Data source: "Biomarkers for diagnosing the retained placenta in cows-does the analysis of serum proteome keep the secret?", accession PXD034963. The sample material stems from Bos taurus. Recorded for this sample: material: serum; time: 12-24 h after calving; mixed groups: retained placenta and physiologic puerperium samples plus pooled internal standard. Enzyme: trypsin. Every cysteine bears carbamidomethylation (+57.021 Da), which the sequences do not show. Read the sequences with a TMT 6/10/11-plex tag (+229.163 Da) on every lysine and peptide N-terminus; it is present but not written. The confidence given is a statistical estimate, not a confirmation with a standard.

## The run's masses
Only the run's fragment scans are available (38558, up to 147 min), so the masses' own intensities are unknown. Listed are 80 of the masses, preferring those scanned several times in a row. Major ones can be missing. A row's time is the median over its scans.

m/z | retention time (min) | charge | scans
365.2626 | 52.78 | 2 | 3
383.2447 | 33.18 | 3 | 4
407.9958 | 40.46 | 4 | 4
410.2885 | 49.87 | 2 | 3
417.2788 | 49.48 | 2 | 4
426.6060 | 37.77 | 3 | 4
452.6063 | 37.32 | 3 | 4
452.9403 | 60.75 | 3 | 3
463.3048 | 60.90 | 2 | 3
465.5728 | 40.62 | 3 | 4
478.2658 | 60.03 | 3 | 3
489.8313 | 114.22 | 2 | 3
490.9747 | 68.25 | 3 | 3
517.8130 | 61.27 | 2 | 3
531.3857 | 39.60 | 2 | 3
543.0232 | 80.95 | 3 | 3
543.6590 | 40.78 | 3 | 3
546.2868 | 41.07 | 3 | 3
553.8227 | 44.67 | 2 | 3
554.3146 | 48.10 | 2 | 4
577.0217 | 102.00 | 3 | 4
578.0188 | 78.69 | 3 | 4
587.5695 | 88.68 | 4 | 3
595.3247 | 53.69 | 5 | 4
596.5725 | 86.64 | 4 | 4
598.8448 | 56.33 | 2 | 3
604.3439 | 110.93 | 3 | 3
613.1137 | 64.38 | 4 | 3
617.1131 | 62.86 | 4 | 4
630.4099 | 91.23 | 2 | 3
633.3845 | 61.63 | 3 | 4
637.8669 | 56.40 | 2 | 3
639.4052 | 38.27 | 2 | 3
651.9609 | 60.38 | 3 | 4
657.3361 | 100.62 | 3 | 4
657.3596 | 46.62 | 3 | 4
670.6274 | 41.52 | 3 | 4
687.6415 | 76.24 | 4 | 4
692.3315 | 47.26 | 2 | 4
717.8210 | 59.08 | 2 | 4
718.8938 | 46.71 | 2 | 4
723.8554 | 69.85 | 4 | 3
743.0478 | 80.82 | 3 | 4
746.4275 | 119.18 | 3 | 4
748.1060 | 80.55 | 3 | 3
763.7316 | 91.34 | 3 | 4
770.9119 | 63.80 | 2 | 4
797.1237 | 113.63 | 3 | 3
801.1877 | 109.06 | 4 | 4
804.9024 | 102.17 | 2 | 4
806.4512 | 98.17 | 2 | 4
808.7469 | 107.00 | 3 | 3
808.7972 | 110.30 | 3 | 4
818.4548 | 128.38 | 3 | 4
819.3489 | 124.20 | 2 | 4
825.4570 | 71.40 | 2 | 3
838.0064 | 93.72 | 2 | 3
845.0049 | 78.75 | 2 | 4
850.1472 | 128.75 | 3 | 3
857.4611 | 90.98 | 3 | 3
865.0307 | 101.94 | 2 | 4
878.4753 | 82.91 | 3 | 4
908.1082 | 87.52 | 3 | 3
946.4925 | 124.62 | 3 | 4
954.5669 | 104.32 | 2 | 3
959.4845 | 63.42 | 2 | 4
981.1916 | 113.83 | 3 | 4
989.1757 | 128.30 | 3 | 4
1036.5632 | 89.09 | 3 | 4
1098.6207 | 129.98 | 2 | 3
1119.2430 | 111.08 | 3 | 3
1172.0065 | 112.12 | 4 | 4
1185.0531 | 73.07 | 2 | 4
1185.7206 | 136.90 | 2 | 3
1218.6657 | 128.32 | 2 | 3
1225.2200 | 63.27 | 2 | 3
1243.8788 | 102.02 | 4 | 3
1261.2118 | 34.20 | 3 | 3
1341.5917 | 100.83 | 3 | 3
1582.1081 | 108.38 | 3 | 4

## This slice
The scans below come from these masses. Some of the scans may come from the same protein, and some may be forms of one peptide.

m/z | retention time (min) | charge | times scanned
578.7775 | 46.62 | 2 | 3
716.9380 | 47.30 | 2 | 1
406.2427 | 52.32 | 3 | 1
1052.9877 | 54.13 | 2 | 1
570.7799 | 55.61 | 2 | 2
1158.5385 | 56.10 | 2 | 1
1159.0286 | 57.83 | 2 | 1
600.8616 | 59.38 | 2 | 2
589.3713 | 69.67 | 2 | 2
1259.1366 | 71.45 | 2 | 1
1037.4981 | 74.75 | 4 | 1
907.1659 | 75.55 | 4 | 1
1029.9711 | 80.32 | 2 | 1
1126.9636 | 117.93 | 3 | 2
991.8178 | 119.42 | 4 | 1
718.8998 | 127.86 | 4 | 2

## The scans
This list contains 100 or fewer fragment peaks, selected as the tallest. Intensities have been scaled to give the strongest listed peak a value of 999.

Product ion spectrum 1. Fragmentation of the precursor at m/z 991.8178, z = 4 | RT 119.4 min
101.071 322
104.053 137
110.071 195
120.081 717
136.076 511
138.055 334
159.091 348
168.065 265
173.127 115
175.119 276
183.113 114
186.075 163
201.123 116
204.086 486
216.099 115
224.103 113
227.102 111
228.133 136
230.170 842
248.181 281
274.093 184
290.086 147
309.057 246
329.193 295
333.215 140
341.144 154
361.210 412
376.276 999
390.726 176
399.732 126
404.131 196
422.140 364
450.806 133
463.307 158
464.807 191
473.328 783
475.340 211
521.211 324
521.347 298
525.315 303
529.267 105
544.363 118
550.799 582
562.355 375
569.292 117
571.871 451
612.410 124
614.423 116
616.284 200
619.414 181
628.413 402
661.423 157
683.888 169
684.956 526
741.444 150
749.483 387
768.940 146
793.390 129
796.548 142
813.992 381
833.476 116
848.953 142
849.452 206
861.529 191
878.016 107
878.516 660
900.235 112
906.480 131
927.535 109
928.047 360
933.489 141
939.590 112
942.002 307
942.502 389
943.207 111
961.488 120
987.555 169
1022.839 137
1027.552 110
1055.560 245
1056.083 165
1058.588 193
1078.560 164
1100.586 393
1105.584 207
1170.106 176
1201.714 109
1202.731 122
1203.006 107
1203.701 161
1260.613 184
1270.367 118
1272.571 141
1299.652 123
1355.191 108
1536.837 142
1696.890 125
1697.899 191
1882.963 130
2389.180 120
Plausible peptides:
- MPKIITILEEEVQVSVCGLYTYGKPVPGR [highly likely]
Protein: Alpha-2-macroglobulin (A2M, Q7SIH1)
Peaks accounted for: 175.12 = y1 | 329.19 = y3 | 525.32 = y5 | 939.59 = y7 | 1203.70 = y9 | 683.89 = y10++ | 768.94 = y12++ | 1696.89 = y13 | 848.95 = y13++ | 942.00 = y15++ | 1055.56 = y17++ | 1355.19 = y22++ | 361.21 = b1 | 464.81 = b4++ | 521.35 = b5++ | 571.87 = b6++ | 628.41 = b7++ | 684.96 = b8++ | 749.48 = b9++ | 813.99 = b10++ | 878.52 = b11++ | 928.05 = b12++ | 933.49 = y15-NH3++ | 619.41 = b7-H2O++ | 333.22 = a1 | 987.56 = p-NH3++++ | 101.07 = imm Q | 104.05 = imm M | 136.08 = imm Y | 230.17 = tag ion | 849.45 = y13++ iso1 | 942.50 = y15++ iso1 | 1697.90 = y13 iso1

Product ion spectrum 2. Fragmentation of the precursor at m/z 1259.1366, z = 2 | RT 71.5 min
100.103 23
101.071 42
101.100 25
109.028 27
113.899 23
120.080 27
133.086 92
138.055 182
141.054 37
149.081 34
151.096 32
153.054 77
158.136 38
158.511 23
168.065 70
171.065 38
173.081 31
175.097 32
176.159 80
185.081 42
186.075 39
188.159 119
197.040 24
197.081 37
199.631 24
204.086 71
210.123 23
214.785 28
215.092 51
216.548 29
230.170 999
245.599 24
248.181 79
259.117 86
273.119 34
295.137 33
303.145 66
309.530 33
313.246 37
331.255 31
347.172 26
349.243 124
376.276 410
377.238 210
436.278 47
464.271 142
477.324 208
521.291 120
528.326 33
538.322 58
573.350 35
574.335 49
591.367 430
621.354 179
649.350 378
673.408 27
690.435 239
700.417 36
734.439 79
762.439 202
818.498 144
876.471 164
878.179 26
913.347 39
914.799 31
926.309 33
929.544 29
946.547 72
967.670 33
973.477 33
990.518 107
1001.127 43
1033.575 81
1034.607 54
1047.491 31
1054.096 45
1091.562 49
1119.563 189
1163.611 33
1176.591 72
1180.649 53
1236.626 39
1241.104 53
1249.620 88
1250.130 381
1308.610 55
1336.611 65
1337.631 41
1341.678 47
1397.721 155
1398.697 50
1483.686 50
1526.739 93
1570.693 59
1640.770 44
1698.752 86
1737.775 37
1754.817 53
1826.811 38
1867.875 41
Plausible peptides:
- FSGQLNNEGCFSQQVNTK via the M+1 peak [highly likely]
Protein: a variant or close relative of Alpha-2-macroglobulin (A2M, Q7SIH1)
Peaks accounted for: 376.28 = y1 | 477.32 = y2 | 591.37 = y3 | 690.44 = y4 | 818.50 = y5 | 946.55 = y6 | 1033.58 = y7 | 1180.65 = y8 | 1397.72 = y10 | 1526.74 = y11 | 1640.77 = y12 | 1754.82 = y13 | 377.24 = b1 | 464.27 = b2 | 521.29 = b3 | 649.35 = b4 | 762.44 = b5 | 876.47 = b6 | 990.52 = b7 | 1119.56 = b8 | 1176.59 = b9 | 1336.61 = b10 | 1483.69 = b11 | 1570.69 = b12 | 1698.75 = b13 | 1826.81 = b14 | 573.35 = y3-H2O | 574.34 = y3-NH3 | 673.41 = y4-NH3 | 1163.61 = y8-NH3 | 1737.78 = y13-NH3 | 973.48 = b7-NH3 | 349.24 = a1 | 436.28 = a2 | 621.35 = a4 | 734.44 = a5 | 1091.56 = a8 | 1308.61 = a10 | 1249.62 = p-H2O++ | 1250.13 = p-NH3++ | 273.12 = int. SGQ | 101.07 = imm Q | 120.08 = imm F | 230.17 = tag ion

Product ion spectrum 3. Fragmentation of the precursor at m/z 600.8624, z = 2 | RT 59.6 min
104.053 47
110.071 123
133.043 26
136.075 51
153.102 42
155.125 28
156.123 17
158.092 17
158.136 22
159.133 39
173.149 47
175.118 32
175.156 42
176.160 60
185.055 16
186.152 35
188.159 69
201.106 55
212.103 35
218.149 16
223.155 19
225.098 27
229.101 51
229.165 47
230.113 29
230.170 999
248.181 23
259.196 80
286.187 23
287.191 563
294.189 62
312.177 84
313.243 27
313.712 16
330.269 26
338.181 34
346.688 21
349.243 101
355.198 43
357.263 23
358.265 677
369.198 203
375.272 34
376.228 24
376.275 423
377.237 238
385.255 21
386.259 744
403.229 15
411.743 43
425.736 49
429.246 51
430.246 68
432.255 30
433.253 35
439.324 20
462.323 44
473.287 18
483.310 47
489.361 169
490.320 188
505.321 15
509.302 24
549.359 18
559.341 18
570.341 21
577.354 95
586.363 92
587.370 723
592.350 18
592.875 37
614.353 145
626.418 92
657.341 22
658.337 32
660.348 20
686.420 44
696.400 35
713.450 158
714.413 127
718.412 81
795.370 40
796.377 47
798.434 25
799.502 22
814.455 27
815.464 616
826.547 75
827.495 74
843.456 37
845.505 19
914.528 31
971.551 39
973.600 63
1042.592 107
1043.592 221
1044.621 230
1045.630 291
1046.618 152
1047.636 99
Plausible peptides:
- GVPMPNK [almost certain]
Protein: Alpha-2-macroglobulin (A2M, Q7SIH1)
Peaks accounted for: 376.28 = y1 | 490.32 = y2 | 587.37 = y3 | 718.41 = y4 | 815.46 = y5 | 914.53 = y6 | 287.19 = b1 | 386.26 = b2 | 483.31 = b3 | 614.35 = b4 | 473.29 = y2-NH3 | 570.34 = y3-NH3 | 798.43 = y5-NH3 | 259.20 = a1 | 358.27 = a2 | 592.35 = p-NH3++ | 201.11 = int. PM-CO | 212.10 = int. PN | 229.10 = int. PM | 104.05 = imm M | 230.17 = tag ion

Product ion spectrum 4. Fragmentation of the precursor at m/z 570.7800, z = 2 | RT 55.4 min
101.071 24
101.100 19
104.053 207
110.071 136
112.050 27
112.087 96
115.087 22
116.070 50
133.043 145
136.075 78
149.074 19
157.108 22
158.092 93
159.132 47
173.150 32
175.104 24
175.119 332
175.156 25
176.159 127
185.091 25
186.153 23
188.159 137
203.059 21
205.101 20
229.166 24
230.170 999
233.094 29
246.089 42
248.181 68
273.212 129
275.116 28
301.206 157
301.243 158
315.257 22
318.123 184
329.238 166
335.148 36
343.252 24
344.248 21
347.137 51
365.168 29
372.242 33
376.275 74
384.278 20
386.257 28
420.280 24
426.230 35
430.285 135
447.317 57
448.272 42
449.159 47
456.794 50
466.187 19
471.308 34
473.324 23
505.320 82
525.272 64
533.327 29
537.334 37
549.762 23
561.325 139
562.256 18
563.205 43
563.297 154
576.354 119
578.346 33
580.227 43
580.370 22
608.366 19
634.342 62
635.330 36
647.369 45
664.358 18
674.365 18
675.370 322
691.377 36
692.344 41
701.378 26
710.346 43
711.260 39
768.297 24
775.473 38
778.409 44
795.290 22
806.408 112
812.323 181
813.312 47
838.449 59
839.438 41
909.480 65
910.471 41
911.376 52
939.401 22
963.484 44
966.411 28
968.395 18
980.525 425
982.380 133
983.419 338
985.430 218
Plausible peptides:
- VTMNMCR [almost certain]
Protein: Alpha-2-macroglobulin (A2M, Q7SIH1)
Peaks accounted for: 175.12 = y1 | 335.15 = y2 | 466.19 = y3 | 580.23 = y4 | 711.26 = y5 | 812.32 = y6 | 329.24 = b1 | 430.29 = b2 | 561.33 = b3 | 675.37 = b4 | 806.41 = b5 | 157.11 = y1-H2O | 158.09 = y1-NH3 | 318.12 = y2-NH3 | 449.16 = y3-NH3 | 563.21 = y4-NH3 | 795.29 = y6-NH3 | 301.24 = a1 | 533.33 = a3 | 647.37 = a4 | 778.41 = a5 | 562.26 = p-NH3++ | 347.14 = int. TMN | 104.05 = imm M | 112.09 = imm R-NH3 | 133.04 = imm C(cam) | 230.17 = tag ion

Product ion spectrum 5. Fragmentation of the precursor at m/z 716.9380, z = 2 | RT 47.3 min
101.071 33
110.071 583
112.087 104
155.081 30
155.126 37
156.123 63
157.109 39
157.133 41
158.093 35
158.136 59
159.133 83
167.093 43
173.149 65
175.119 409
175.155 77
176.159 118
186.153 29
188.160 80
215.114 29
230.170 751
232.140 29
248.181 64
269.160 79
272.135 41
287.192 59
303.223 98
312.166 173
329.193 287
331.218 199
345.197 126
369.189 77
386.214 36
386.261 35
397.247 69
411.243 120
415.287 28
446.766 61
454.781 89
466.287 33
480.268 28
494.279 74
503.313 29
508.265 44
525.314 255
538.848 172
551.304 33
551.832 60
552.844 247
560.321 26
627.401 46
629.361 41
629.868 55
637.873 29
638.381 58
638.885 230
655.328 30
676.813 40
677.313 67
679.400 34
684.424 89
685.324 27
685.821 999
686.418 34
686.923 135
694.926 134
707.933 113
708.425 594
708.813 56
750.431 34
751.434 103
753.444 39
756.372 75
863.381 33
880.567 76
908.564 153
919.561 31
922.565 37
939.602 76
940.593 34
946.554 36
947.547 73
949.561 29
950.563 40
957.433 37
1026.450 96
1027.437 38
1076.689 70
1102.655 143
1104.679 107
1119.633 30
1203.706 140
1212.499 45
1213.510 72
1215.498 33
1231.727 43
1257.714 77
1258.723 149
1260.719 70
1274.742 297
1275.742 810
Compared with scan 1, this peptide measures about 2531.38 Da lighter. The peaks in common include scan 1's y1, y3, y5 and y7.
Plausible peptides:
- TYGKPVPGR [almost certain]
Protein: Alpha-2-macroglobulin (A2M, Q7SIH1)
Peaks accounted for: 175.12 = y1 | 232.14 = y2 | 329.19 = y3 | 525.31 = y5 | 939.60 = y7 | 1102.66 = y8 | 551.83 = y8++ | 331.22 = b1 | 494.28 = b2 | 551.30 = b3 | 908.56 = b4 | 454.78 = b4++ | 503.31 = b5++ | 1104.68 = b6 | 552.84 = b6++ | 157.11 = y1-H2O | 158.09 = y1-NH3 | 215.11 = y2-NH3 | 312.17 = y3-NH3 | 922.57 = y7-NH3 | 303.22 = a1 | 466.29 = a2 | 880.57 = a4 | 1076.69 = a6 | 707.93 = p-H2O++ | 708.43 = p-NH3++ | 112.09 = imm R-NH3 | 230.17 = tag ion

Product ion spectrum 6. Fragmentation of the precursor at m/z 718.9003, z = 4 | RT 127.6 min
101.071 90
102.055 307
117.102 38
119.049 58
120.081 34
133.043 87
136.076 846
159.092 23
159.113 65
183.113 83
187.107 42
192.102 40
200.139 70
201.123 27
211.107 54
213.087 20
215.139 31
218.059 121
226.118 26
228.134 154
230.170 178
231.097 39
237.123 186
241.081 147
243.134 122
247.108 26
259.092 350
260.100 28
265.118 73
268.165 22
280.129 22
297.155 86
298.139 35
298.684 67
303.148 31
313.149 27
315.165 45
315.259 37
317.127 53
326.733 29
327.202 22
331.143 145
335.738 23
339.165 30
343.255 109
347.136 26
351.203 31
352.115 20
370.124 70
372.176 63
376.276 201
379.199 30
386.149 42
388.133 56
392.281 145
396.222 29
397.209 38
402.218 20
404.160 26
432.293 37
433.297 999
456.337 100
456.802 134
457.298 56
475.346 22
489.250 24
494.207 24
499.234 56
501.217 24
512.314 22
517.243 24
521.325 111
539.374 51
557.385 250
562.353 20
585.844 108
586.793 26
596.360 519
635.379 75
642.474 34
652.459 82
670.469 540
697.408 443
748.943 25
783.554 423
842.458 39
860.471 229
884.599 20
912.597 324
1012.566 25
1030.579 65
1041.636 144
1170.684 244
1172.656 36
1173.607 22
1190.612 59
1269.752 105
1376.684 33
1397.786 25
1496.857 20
Plausible peptides:
- IITILEEEVQVSVCGLYTYGK [almost certain]
Protein: Alpha-2-macroglobulin (A2M, Q7SIH1)
Peaks accounted for: 376.28 = y1 | 433.30 = y2 | 596.36 = y3 | 298.68 = y3++ | 697.41 = y4 | 860.47 = y5 | 1030.58 = y7 | 1190.61 = y8 | 343.26 = b1 | 456.34 = b2 | 557.39 = b3 | 670.47 = b4 | 783.55 = b5 | 912.60 = b6 | 1041.64 = b7 | 1170.68 = b8 | 1269.75 = b9 | 842.46 = y5-H2O | 1012.57 = y7-H2O | 539.37 = b3-H2O | 652.46 = b4-H2O | 315.26 = a1 | 642.47 = a4 | 884.60 = a6 | 159.11 = int. VS-CO | 187.11 = int. VS | 200.14 = int. VQ-CO | 215.14 = int. IT | 218.06 = int. CG | 228.13 = int. VQ | 231.10 = int. EE-CO | 237.12 = int. YT-CO | 241.08 = int. EE-H2O | 243.13 = int. LE | 247.11 = int. YT-H2O | 259.09 = int. EE | 265.12 = int. YT | 297.16 = int. QVS-H2O | 315.17 = int. QVS | 317.13 = int. VCG | 327.20 = int. VQV | 331.14 = int. CGL | 347.14 = int. SVC | 370.12 = int. EEE-H2O | 372.18 = int. LEE | 388.13 = int. EEE | 404.16 = int. SVCG | 494.21 = int. CGLY | 501.22 = int. LEEE | 101.07 = imm Q | 102.06 = imm E | 133.04 = imm C(cam) | 136.08 = imm Y | 230.17 = tag ion

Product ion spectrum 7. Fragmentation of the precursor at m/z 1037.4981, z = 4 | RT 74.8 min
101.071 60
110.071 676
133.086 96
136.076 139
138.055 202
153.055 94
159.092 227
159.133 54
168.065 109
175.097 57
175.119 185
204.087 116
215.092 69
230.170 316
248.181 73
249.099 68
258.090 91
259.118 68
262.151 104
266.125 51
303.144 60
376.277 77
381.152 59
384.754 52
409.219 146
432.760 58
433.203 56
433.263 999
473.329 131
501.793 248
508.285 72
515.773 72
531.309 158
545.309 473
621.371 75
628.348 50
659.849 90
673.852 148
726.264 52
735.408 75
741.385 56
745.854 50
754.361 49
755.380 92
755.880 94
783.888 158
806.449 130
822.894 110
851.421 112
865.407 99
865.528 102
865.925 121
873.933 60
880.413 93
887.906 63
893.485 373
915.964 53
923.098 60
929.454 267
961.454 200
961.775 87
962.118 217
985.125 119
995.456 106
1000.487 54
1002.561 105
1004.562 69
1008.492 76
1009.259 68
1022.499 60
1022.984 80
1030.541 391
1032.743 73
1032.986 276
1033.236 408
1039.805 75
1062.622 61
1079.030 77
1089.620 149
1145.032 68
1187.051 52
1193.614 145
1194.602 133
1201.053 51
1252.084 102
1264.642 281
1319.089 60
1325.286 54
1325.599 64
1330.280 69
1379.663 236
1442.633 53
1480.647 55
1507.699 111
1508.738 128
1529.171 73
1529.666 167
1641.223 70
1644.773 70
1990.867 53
Plausible peptides:
- YKDHSPCYGYQWLSEEHQDAYHSANLVFSR via the M+1 peak [almost certain]
Protein: Alpha-2-macroglobulin (A2M, Q7SIH1)
Peaks accounted for: 175.12 = y1 | 262.15 = y2 | 409.22 = y3 | 508.29 = y4 | 621.37 = y5 | 735.41 = y6 | 806.45 = y7 | 893.49 = y8 | 1030.54 = y9 | 515.77 = y9++ | 1193.61 = y10 | 1264.64 = y11 | 1379.66 = y12 | 1507.70 = y13 | 754.36 = y13++ | 1644.77 = y14 | 822.89 = y14++ | 995.46 = y17++ | 1145.03 = y19++ | 1319.09 = y22++ | 1480.65 = y24++ | 1529.17 = y25++ | 1641.22 = y27++ | 865.53 = b3 | 433.26 = b3++ | 1002.56 = b4 | 501.79 = b4++ | 1089.62 = b5 | 545.31 = b5++ | 673.85 = b7++ | 755.38 = b8++ | 783.89 = b9++ | 865.41 = b10++ | 929.45 = b11++ | 1022.50 = b12++ | 1079.03 = b13++ | 1187.05 = b15++ | 880.41 = b17+++ | 923.10 = b18+++ | 961.45 = b19+++ | 985.13 = b20+++ | 745.85 = y13-NH3++ | 1032.74 = p-H2O++++ | 1032.99 = p-NH3++++ | 258.09 = int. PC | 266.13 = int. HQ | 381.15 = int. HQD | 101.07 = imm Q | 110.07 = imm H | 136.08 = imm Y | 159.09 = imm W | 230.17 = tag ion | 755.88 = b8++ iso1 | 1033.24 = p-NH3++++ iso1 | 1529.67 = y25++ iso1

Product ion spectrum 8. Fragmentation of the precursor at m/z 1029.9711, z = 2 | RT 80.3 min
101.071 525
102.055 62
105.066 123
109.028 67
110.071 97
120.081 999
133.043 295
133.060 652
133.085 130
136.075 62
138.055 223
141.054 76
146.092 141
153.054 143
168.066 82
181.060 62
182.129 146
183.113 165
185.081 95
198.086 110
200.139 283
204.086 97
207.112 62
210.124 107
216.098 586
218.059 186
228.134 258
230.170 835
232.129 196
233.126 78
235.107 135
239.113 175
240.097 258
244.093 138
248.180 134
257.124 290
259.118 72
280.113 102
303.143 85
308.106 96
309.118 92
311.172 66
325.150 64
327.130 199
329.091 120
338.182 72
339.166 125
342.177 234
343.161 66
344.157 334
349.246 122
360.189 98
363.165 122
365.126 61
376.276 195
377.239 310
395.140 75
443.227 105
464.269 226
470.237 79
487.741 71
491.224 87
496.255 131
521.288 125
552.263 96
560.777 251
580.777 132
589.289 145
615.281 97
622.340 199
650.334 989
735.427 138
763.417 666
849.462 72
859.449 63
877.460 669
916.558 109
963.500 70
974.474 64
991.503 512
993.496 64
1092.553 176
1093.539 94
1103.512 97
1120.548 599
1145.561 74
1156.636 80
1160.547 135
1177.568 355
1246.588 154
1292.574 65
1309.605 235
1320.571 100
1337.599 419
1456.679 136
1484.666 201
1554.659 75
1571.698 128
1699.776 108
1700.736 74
Plausible peptides:
- FSGELNNEGCFSQQVN [almost certain]
Protein: Alpha-2-macroglobulin (A2M, Q7SIH1)
Peaks accounted for: 133.06 = y1 | 232.13 = y2 | 360.19 = y3 | 377.24 = b1 | 464.27 = b2 | 521.29 = b3 | 650.33 = b4 | 763.42 = b5 | 877.46 = b6 | 991.50 = b7 | 1120.55 = b8 | 1177.57 = b9 | 1337.60 = b10 | 1484.67 = b11 | 1571.70 = b12 | 342.18 = y3-H2O | 343.16 = y3-NH3 | 470.24 = y4-H2O | 859.45 = b6-H2O | 974.47 = b7-NH3 | 1103.51 = b8-NH3 | 1160.55 = b9-NH3 | 1320.57 = b10-NH3 | 1554.66 = b12-NH3 | 349.25 = a1 | 622.34 = a4 | 735.43 = a5 | 849.46 = a6 | 1092.55 = a8 | 1309.61 = a10 | 1456.68 = a11 | 198.09 = int. SQ-H2O | 200.14 = int. LN-CO | 207.11 = int. FS-CO | 216.10 = int. SQ | 218.06 = int. GC | 228.13 = int. LN | 235.11 = int. FS | 244.09 = int. NE | 257.12 = int. QQ | 280.11 = int. CF-CO | 308.11 = int. CF | 344.16 = int. SQQ | 363.17 = int. FSQ | 365.13 = int. GCF | 395.14 = int. CFS | 443.23 = int. SQQV | 491.22 = int. FSQQ | 101.07 = imm Q | 102.06 = imm E | 120.08 = imm F | 133.04 = imm C(cam) | 230.17 = tag ion

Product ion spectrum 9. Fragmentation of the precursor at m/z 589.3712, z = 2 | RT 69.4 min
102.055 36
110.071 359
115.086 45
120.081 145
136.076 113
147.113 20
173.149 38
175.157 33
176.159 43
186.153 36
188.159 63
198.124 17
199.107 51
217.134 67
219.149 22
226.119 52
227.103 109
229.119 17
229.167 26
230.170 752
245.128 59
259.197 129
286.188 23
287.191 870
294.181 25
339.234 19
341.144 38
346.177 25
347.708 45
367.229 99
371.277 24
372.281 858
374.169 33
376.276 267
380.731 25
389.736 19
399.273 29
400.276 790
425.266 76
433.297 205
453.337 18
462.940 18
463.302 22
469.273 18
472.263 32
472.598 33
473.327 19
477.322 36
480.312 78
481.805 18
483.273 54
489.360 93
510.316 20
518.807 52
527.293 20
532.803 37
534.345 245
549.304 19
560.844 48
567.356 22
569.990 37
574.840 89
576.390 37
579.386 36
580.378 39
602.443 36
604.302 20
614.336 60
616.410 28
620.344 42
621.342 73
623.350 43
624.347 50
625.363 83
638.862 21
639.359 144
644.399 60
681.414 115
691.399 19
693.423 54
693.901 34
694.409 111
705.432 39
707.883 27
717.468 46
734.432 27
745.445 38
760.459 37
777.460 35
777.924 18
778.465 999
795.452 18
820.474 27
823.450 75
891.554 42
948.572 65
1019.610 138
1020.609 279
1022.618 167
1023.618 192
Plausible peptides:
- GIPFTGK [almost certain]
Protein: Alpha-2-macroglobulin (A2M, Q7SIH1)
Peaks accounted for: 376.28 = y1 | 433.30 = y2 | 534.35 = y3 | 681.41 = y4 | 778.47 = y5 | 389.74 = y5++ | 891.55 = y6 | 287.19 = b1 | 400.28 = b2 | 644.40 = b4 | 745.45 = b5 | 760.46 = y5-H2O | 380.73 = y5-H2O++ | 259.20 = a1 | 372.28 = a2 | 217.13 = int. PF-CO | 245.13 = int. PF | 346.18 = int. PFT | 120.08 = imm F | 230.17 = tag ion

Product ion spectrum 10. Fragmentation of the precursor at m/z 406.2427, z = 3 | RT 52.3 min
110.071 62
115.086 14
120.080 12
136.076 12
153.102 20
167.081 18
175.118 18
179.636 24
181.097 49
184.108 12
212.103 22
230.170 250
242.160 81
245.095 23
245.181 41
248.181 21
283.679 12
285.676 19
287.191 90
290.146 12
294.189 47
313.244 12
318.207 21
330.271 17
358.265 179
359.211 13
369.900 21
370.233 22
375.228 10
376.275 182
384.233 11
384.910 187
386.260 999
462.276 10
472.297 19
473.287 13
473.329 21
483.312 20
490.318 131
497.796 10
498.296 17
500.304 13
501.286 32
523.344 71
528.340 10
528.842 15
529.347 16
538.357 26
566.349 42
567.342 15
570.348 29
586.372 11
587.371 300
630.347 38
Compared with scan 3, this peptide measures about 16.00 Da heavier. The peaks in common include scan 3's b1, b2, b3, y1, y2 and y3. Shifted by that mass: that scan's b4 to 630.35.
Plausible peptides:
- GVPM[+15.9949]PNK [almost certain]
Protein: Alpha-2-macroglobulin (A2M, Q7SIH1)
Peaks accounted for: 376.28 = y1 | 490.32 = y2 | 587.37 = y3 | 294.19 = y3++ | 287.19 = b1 | 386.26 = b2 | 483.31 = b3 | 630.35 = b4 | 473.29 = y2-NH3 | 570.35 = y3-NH3 | 285.68 = y3-NH3++ | 566.35 = b4-CH4SO | 358.27 = a2 | 384.91 = p-CH4SO+++ | 184.11 = int. PN-CO | 212.10 = int. PN | 245.10 = int. PM[+15.9949] | 230.17 = tag ion

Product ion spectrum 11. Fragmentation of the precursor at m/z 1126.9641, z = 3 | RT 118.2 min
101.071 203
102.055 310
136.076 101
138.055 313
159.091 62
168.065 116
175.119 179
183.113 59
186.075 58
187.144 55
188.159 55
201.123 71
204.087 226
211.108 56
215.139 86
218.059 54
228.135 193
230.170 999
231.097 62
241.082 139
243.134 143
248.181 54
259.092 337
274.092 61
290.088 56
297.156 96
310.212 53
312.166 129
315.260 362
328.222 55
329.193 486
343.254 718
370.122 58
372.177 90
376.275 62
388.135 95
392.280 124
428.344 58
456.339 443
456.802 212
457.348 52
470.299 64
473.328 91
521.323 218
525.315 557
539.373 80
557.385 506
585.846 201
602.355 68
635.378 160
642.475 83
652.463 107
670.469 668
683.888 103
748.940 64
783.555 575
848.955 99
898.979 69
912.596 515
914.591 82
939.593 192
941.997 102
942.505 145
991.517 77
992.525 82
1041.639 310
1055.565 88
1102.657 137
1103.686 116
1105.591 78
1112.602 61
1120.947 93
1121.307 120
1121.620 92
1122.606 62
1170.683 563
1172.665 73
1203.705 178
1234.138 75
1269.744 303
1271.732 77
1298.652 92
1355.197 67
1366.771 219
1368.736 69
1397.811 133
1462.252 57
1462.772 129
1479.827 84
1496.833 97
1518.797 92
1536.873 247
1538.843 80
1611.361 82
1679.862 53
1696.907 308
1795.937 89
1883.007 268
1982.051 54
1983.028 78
Compared with scan 6, this peptide measures about 506.30 Da heavier. Shared peaks include that scan's b2, b3, b4, b5, b6, b7, b8 and b9. Shifted by that mass: scan 6's y2 to 939.59 (y7 here), y3 to 1102.66 (y8 here), y4 to 1203.71 (y9 here), y5 to 1366.77 (y10 here), y7 to 1536.87 (y12 here).
Plausible peptides:
- IITILEEEVQVSVCGLYTYGKPVPGR [almost certain]
Protein: Alpha-2-macroglobulin (A2M, Q7SIH1)
Peaks accounted for: 175.12 = y1 | 329.19 = y3 | 525.32 = y5 | 939.59 = y7 | 470.30 = y7++ | 1102.66 = y8 | 1203.71 = y9 | 602.36 = y9++ | 1366.77 = y10 | 683.89 = y10++ | 1536.87 = y12 | 1696.91 = y13 | 848.96 = y13++ | 1883.01 = y15 | 942.00 = y15++ | 1982.05 = y16 | 1055.57 = y17++ | 1234.14 = y20++ | 1298.65 = y21++ | 1355.20 = y22++ | 1518.80 = y25++ | 343.25 = b1 | 456.34 = b2 | 557.39 = b3 | 670.47 = b4 | 783.56 = b5 | 912.60 = b6 | 1041.64 = b7 | 1170.68 = b8 | 1269.74 = b9 | 1397.81 = b10 | 312.17 = y3-NH3 | 1679.86 = y13-NH3 | 539.37 = b3-H2O | 652.46 = b4-H2O | 315.26 = a1 | 428.34 = a2 | 642.48 = a4 | 1120.95 = p-H2O+++ | 187.14 = int. IT-CO | 215.14 = int. IT | 218.06 = int. CG | 228.14 = int. VQ | 231.10 = int. EE-CO | 241.08 = int. EE-H2O | 243.13 = int. LE | 259.09 = int. EE | 310.21 = int. ITI-H2O | 328.22 = int. ITI | 370.12 = int. EEE-H2O | 372.18 = int. LEE | 388.14 = int. EEE | 101.07 = imm Q | 102.06 = imm E | 136.08 = imm Y | 230.17 = tag ion | 942.51 = y15++ iso1

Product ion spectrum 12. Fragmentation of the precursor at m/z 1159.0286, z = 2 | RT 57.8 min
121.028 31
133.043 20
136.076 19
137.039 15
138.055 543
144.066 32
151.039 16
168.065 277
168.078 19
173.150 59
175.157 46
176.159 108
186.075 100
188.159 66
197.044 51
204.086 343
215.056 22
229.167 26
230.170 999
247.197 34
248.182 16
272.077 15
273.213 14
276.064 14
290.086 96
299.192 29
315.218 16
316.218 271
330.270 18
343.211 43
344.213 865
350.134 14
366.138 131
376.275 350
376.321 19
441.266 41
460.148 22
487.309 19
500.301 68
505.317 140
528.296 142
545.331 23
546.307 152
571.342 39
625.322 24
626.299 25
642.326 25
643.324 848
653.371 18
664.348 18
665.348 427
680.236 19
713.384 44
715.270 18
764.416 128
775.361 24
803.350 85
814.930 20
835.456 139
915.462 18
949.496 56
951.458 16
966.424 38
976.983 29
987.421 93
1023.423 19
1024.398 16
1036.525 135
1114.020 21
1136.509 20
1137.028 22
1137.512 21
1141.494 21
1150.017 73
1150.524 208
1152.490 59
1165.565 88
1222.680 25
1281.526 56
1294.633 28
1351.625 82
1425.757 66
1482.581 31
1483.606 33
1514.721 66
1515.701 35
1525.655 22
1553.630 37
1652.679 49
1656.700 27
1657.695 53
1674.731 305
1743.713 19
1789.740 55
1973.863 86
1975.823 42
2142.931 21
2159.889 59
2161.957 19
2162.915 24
Plausible peptides:
- NPSN[+0.9840]CYGEESNAVCEK [almost certain]
Protein: Alpha-2-macroglobulin (A2M, Q7SIH1)
Peaks accounted for: 376.28 = y1 | 505.32 = y2 | 665.35 = y3 | 764.42 = y4 | 835.46 = y5 | 949.50 = y6 | 1036.53 = y7 | 1165.57 = y8 | 1294.63 = y9 | 1351.63 = y10 | 1514.72 = y11 | 1674.73 = y12 | 1789.74 = y13 | 1973.86 = y15 | 987.42 = y15++ | 344.21 = b1 | 441.27 = b2 | 528.30 = b3 | 643.32 = b4 | 803.35 = b5 | 966.42 = b6 | 1023.42 = b7 | 1152.49 = b8 | 1281.53 = b9 | 1482.58 = b11 | 1553.63 = b12 | 1652.68 = b13 | 487.31 = y2-H2O | 1656.70 = y12-H2O | 1657.70 = y12-NH3 | 625.32 = b4-H2O | 626.30 = b4-NH3 | 316.22 = a1 | 500.30 = a3 | 775.36 = a5 | 1150.02 = p-H2O++ | 1150.52 = p-NH3++ | 276.06 = int. N[+0.9840]C | 350.13 = int. YGE | 460.15 = int. PSN[+0.9840]C | 680.24 = int. PSN[+0.9840]CYG | 133.04 = imm C(cam) | 136.08 = imm Y | 230.17 = tag ion

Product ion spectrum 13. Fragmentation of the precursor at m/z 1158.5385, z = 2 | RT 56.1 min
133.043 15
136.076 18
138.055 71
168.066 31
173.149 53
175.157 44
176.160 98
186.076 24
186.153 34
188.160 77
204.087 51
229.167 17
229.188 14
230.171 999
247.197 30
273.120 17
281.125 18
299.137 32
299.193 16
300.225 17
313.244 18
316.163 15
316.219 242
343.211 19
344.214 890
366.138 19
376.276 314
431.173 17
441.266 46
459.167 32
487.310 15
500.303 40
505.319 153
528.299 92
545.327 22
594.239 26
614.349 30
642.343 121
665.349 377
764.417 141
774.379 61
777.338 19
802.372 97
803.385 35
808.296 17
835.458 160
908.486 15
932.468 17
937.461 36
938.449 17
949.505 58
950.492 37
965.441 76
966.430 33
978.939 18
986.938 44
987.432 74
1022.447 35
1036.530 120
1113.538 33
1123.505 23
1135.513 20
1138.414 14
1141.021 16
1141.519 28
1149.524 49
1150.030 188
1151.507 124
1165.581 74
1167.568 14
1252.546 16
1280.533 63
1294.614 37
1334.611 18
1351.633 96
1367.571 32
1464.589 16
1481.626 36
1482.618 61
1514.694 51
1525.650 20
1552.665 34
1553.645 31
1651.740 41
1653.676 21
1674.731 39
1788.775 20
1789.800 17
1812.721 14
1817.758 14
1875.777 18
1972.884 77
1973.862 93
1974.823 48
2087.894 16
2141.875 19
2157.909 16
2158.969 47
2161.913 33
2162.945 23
Compared with scan 12, the neutral mass is about 0.98 Da lighter. Recurring here: scan 12's y5, y6, y7, y8, y9, y10, y11 and y12. Shifted by that mass: scan 12's b4 to 642.34, b5 to 802.37, b6 to 965.44, b7 to 1022.45, b8 to 1151.51.
Plausible peptides:
- NPSNCYGEESNAVCEK [almost certain]
Protein: Alpha-2-macroglobulin (A2M, Q7SIH1)
Peaks accounted for: 376.28 = y1 | 505.32 = y2 | 665.35 = y3 | 764.42 = y4 | 835.46 = y5 | 949.51 = y6 | 1036.53 = y7 | 1165.58 = y8 | 1294.61 = y9 | 1351.63 = y10 | 1514.69 = y11 | 1674.73 = y12 | 1788.78 = y13 | 1875.78 = y14 | 1972.88 = y15 | 986.94 = y15++ | 344.21 = b1 | 441.27 = b2 | 528.30 = b3 | 642.34 = b4 | 802.37 = b5 | 965.44 = b6 | 1022.45 = b7 | 1151.51 = b8 | 1280.53 = b9 | 1367.57 = b10 | 1481.63 = b11 | 1552.67 = b12 | 1651.74 = b13 | 487.31 = y2-H2O | 932.47 = y6-NH3 | 1334.61 = y10-NH3 | 1464.59 = b11-NH3 | 316.22 = a1 | 500.30 = a3 | 614.35 = a4 | 774.38 = a5 | 1123.51 = a8 | 1252.55 = a9 | 1149.52 = p-H2O++ | 1150.03 = p-NH3++ | 273.12 = int. SNA | 281.13 = int. PSN-H2O | 299.14 = int. PSN | 459.17 = int. PSNC | 133.04 = imm C(cam) | 136.08 = imm Y | 230.17 = tag ion | 987.43 = y15++ iso1 | 1482.62 = b11 iso1

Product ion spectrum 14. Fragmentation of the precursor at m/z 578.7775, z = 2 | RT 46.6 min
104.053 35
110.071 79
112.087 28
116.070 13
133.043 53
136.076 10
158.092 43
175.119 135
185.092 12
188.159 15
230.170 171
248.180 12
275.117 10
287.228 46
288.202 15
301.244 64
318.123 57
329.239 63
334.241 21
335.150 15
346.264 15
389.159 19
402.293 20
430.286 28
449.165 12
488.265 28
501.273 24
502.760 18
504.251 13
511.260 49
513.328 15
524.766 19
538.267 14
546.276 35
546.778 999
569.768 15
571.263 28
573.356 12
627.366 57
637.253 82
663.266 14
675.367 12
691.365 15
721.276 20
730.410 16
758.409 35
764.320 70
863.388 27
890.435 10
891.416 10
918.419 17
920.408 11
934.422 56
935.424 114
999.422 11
Relative to scan 4, this peptide measures about 16.00 Da heavier. The peaks in common include that scan's b1, b2, y1 and y2. Moved by the same mass: that scan's b4 to 691.37.
Plausible peptides:
- VTM[+15.9949]NMCR [highly likely]
Protein: Alpha-2-macroglobulin (A2M, Q7SIH1)
Peaks accounted for: 175.12 = y1 | 335.15 = y2 | 329.24 = b1 | 430.29 = b2 | 691.37 = b4 | 158.09 = y1-NH3 | 318.12 = y2-NH3 | 449.17 = y3-NH3 | 663.27 = y5-CH4SO | 764.32 = y6-CH4SO | 627.37 = b4-CH4SO | 758.41 = b5-CH4SO | 301.24 = a1 | 402.29 = a2 | 546.78 = p-CH4SO++ | 569.77 = p-H2O++ | 104.05 = imm M | 112.09 = imm R-NH3 | 133.04 = imm C(cam) | 230.17 = tag ion

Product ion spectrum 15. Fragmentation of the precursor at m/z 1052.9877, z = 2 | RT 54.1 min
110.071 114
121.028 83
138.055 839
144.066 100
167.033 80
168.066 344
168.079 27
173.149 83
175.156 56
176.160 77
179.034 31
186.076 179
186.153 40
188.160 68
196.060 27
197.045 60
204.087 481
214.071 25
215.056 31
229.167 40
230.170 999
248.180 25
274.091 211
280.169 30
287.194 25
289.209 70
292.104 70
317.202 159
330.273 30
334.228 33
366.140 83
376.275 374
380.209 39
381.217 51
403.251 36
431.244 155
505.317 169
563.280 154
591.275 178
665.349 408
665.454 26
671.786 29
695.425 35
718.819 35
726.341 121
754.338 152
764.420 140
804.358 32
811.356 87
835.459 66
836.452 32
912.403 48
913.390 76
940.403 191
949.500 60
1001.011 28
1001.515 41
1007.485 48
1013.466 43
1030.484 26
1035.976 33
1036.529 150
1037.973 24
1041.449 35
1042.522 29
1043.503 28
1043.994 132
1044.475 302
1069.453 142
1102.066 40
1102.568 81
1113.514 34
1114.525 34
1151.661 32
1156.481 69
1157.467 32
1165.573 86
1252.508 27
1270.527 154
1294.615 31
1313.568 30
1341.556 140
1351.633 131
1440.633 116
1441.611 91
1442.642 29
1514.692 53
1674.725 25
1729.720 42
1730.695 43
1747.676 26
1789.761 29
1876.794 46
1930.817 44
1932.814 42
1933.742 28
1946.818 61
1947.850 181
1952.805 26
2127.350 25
Compared with scan 13, this peptide measures about 211.10 Da lighter. Recurring here: that scan's y5, y6, y7, y8, y9, y10, y11 and y12. Moved by the same mass: that scan's b3 to 317.20 (b1 here), b4 to 431.24 (b2 here), b5 to 591.28 (b3 here), b6 to 754.34 (b4 here), b7 to 811.36 (b5 here).
Plausible peptides:
- SNCYGEESNAVCEK [almost certain]
Protein: Alpha-2-macroglobulin (A2M, Q7SIH1)
Peaks accounted for: 376.28 = y1 | 505.32 = y2 | 665.35 = y3 | 764.42 = y4 | 835.46 = y5 | 949.50 = y6 | 1036.53 = y7 | 1165.57 = y8 | 1294.62 = y9 | 1351.63 = y10 | 1514.69 = y11 | 1674.73 = y12 | 317.20 = b1 | 431.24 = b2 | 591.28 = b3 | 754.34 = b4 | 811.36 = b5 | 940.40 = b6 | 1069.45 = b7 | 1156.48 = b8 | 1270.53 = b9 | 1341.56 = b10 | 1440.63 = b11 | 1729.72 = b13 | 1252.51 = b9-H2O | 289.21 = a1 | 403.25 = a2 | 563.28 = a3 | 726.34 = a4 | 912.40 = a6 | 1041.45 = a7 | 1313.57 = a10 | 1043.99 = p-H2O++ | 1044.48 = p-NH3++ | 230.17 = tag ion

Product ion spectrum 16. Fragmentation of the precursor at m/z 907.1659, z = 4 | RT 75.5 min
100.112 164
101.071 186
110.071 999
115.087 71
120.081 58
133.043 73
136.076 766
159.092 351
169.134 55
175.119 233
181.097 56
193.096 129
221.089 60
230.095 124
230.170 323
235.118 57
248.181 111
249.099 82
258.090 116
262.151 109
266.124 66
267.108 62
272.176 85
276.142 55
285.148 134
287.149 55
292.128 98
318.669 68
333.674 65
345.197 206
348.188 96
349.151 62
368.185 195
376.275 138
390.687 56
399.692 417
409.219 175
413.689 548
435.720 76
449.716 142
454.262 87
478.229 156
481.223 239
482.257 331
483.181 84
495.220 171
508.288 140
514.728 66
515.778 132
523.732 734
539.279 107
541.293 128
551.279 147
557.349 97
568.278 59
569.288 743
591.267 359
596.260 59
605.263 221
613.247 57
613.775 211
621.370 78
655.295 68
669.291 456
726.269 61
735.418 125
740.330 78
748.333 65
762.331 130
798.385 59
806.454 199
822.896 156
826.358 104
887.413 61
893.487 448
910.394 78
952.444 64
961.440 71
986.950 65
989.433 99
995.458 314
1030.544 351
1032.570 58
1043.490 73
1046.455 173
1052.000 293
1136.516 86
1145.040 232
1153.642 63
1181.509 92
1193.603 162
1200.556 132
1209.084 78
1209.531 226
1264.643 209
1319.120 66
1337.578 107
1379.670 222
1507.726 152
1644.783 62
Plausible peptides:
- DHSPCYGYQWLSEEHQDAYHSANLVFSR [almost certain]
Protein: Alpha-2-macroglobulin (A2M, Q7SIH1)
Peaks accounted for: 175.12 = y1 | 262.15 = y2 | 409.22 = y3 | 508.29 = y4 | 621.37 = y5 | 735.42 = y6 | 806.45 = y7 | 893.49 = y8 | 1030.54 = y9 | 515.78 = y9++ | 1193.60 = y10 | 1264.64 = y11 | 1379.67 = y12 | 1507.73 = y13 | 1644.78 = y14 | 822.90 = y14++ | 887.41 = y15++ | 995.46 = y17++ | 1052.00 = y18++ | 1145.04 = y19++ | 1319.12 = y22++ | 345.20 = b1 | 482.26 = b2 | 569.29 = b3 | 285.15 = b3++ | 333.67 = b4++ | 413.69 = b5++ | 989.43 = b6 | 495.22 = b6++ | 1046.46 = b7 | 523.73 = b7++ | 1209.53 = b8 | 605.26 = b8++ | 1337.58 = b9 | 669.29 = b9++ | 762.33 = b10++ | 1181.51 = b17++ | 986.95 = y17-NH3++ | 1043.49 = y18-NH3++ | 1136.52 = y19-NH3++ | 1200.56 = y20-NH3++ | 551.28 = b3-H2O | 276.14 = b3-H2O++ | 514.73 = b7-H2O++ | 596.26 = b8-H2O++ | 454.26 = a2 | 541.29 = a3 | 961.44 = a6 | 230.10 = int. PC-CO | 249.10 = int. EH-H2O | 258.09 = int. PC | 266.12 = int. HQ | 267.11 = int. EH | 292.13 = int. YQ | 349.15 = int. GYQ | 483.18 = int. SEEH | 101.07 = imm Q | 110.07 = imm H | 120.08 = imm F | 133.04 = imm C(cam) | 136.08 = imm Y | 159.09 = imm W | 230.17 = tag ion

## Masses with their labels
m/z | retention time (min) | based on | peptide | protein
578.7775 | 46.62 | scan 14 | VTM[+15.9949]NMCR | A2M
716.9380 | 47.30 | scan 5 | TYGKPVPGR | A2M
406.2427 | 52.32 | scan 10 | GVPM[+15.9949]PNK | A2M
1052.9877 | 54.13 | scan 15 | SNCYGEESNAVCEK | A2M
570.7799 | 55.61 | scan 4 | VTMNMCR | A2M
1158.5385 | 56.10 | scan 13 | NPSNCYGEESNAVCEK | A2M
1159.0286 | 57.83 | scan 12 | NPSN[+0.9840]CYGEESNAVCEK | A2M
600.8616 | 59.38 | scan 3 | GVPMPNK | A2M
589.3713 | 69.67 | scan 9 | GIPFTGK | A2M
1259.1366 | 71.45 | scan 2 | FSGQLNNEGCFSQQVNTK via the M+1 peak | a variant or close relative of A2M
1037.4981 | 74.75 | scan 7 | YKDHSPCYGYQWLSEEHQDAYHSANLVFSR via the M+1 peak | A2M
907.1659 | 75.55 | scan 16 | DHSPCYGYQWLSEEHQDAYHSANLVFSR | A2M
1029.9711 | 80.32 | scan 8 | FSGELNNEGCFSQQVN | A2M
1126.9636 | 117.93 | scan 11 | IITILEEEVQVSVCGLYTYGKPVPGR | A2M
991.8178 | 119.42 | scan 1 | MPKIITILEEEVQVSVCGLYTYGKPVPGR | A2M
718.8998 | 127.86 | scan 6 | IITILEEEVQVSVCGLYTYGK | A2M

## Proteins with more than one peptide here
- Scans 1, 2, 3, 4, 5, 6, 7, 8, 9, 10, 11, 12, 13, 14, 15 and 16: 13 peptides of Alpha-2-macroglobulin (A2M, Q7SIH1) or of its close relatives.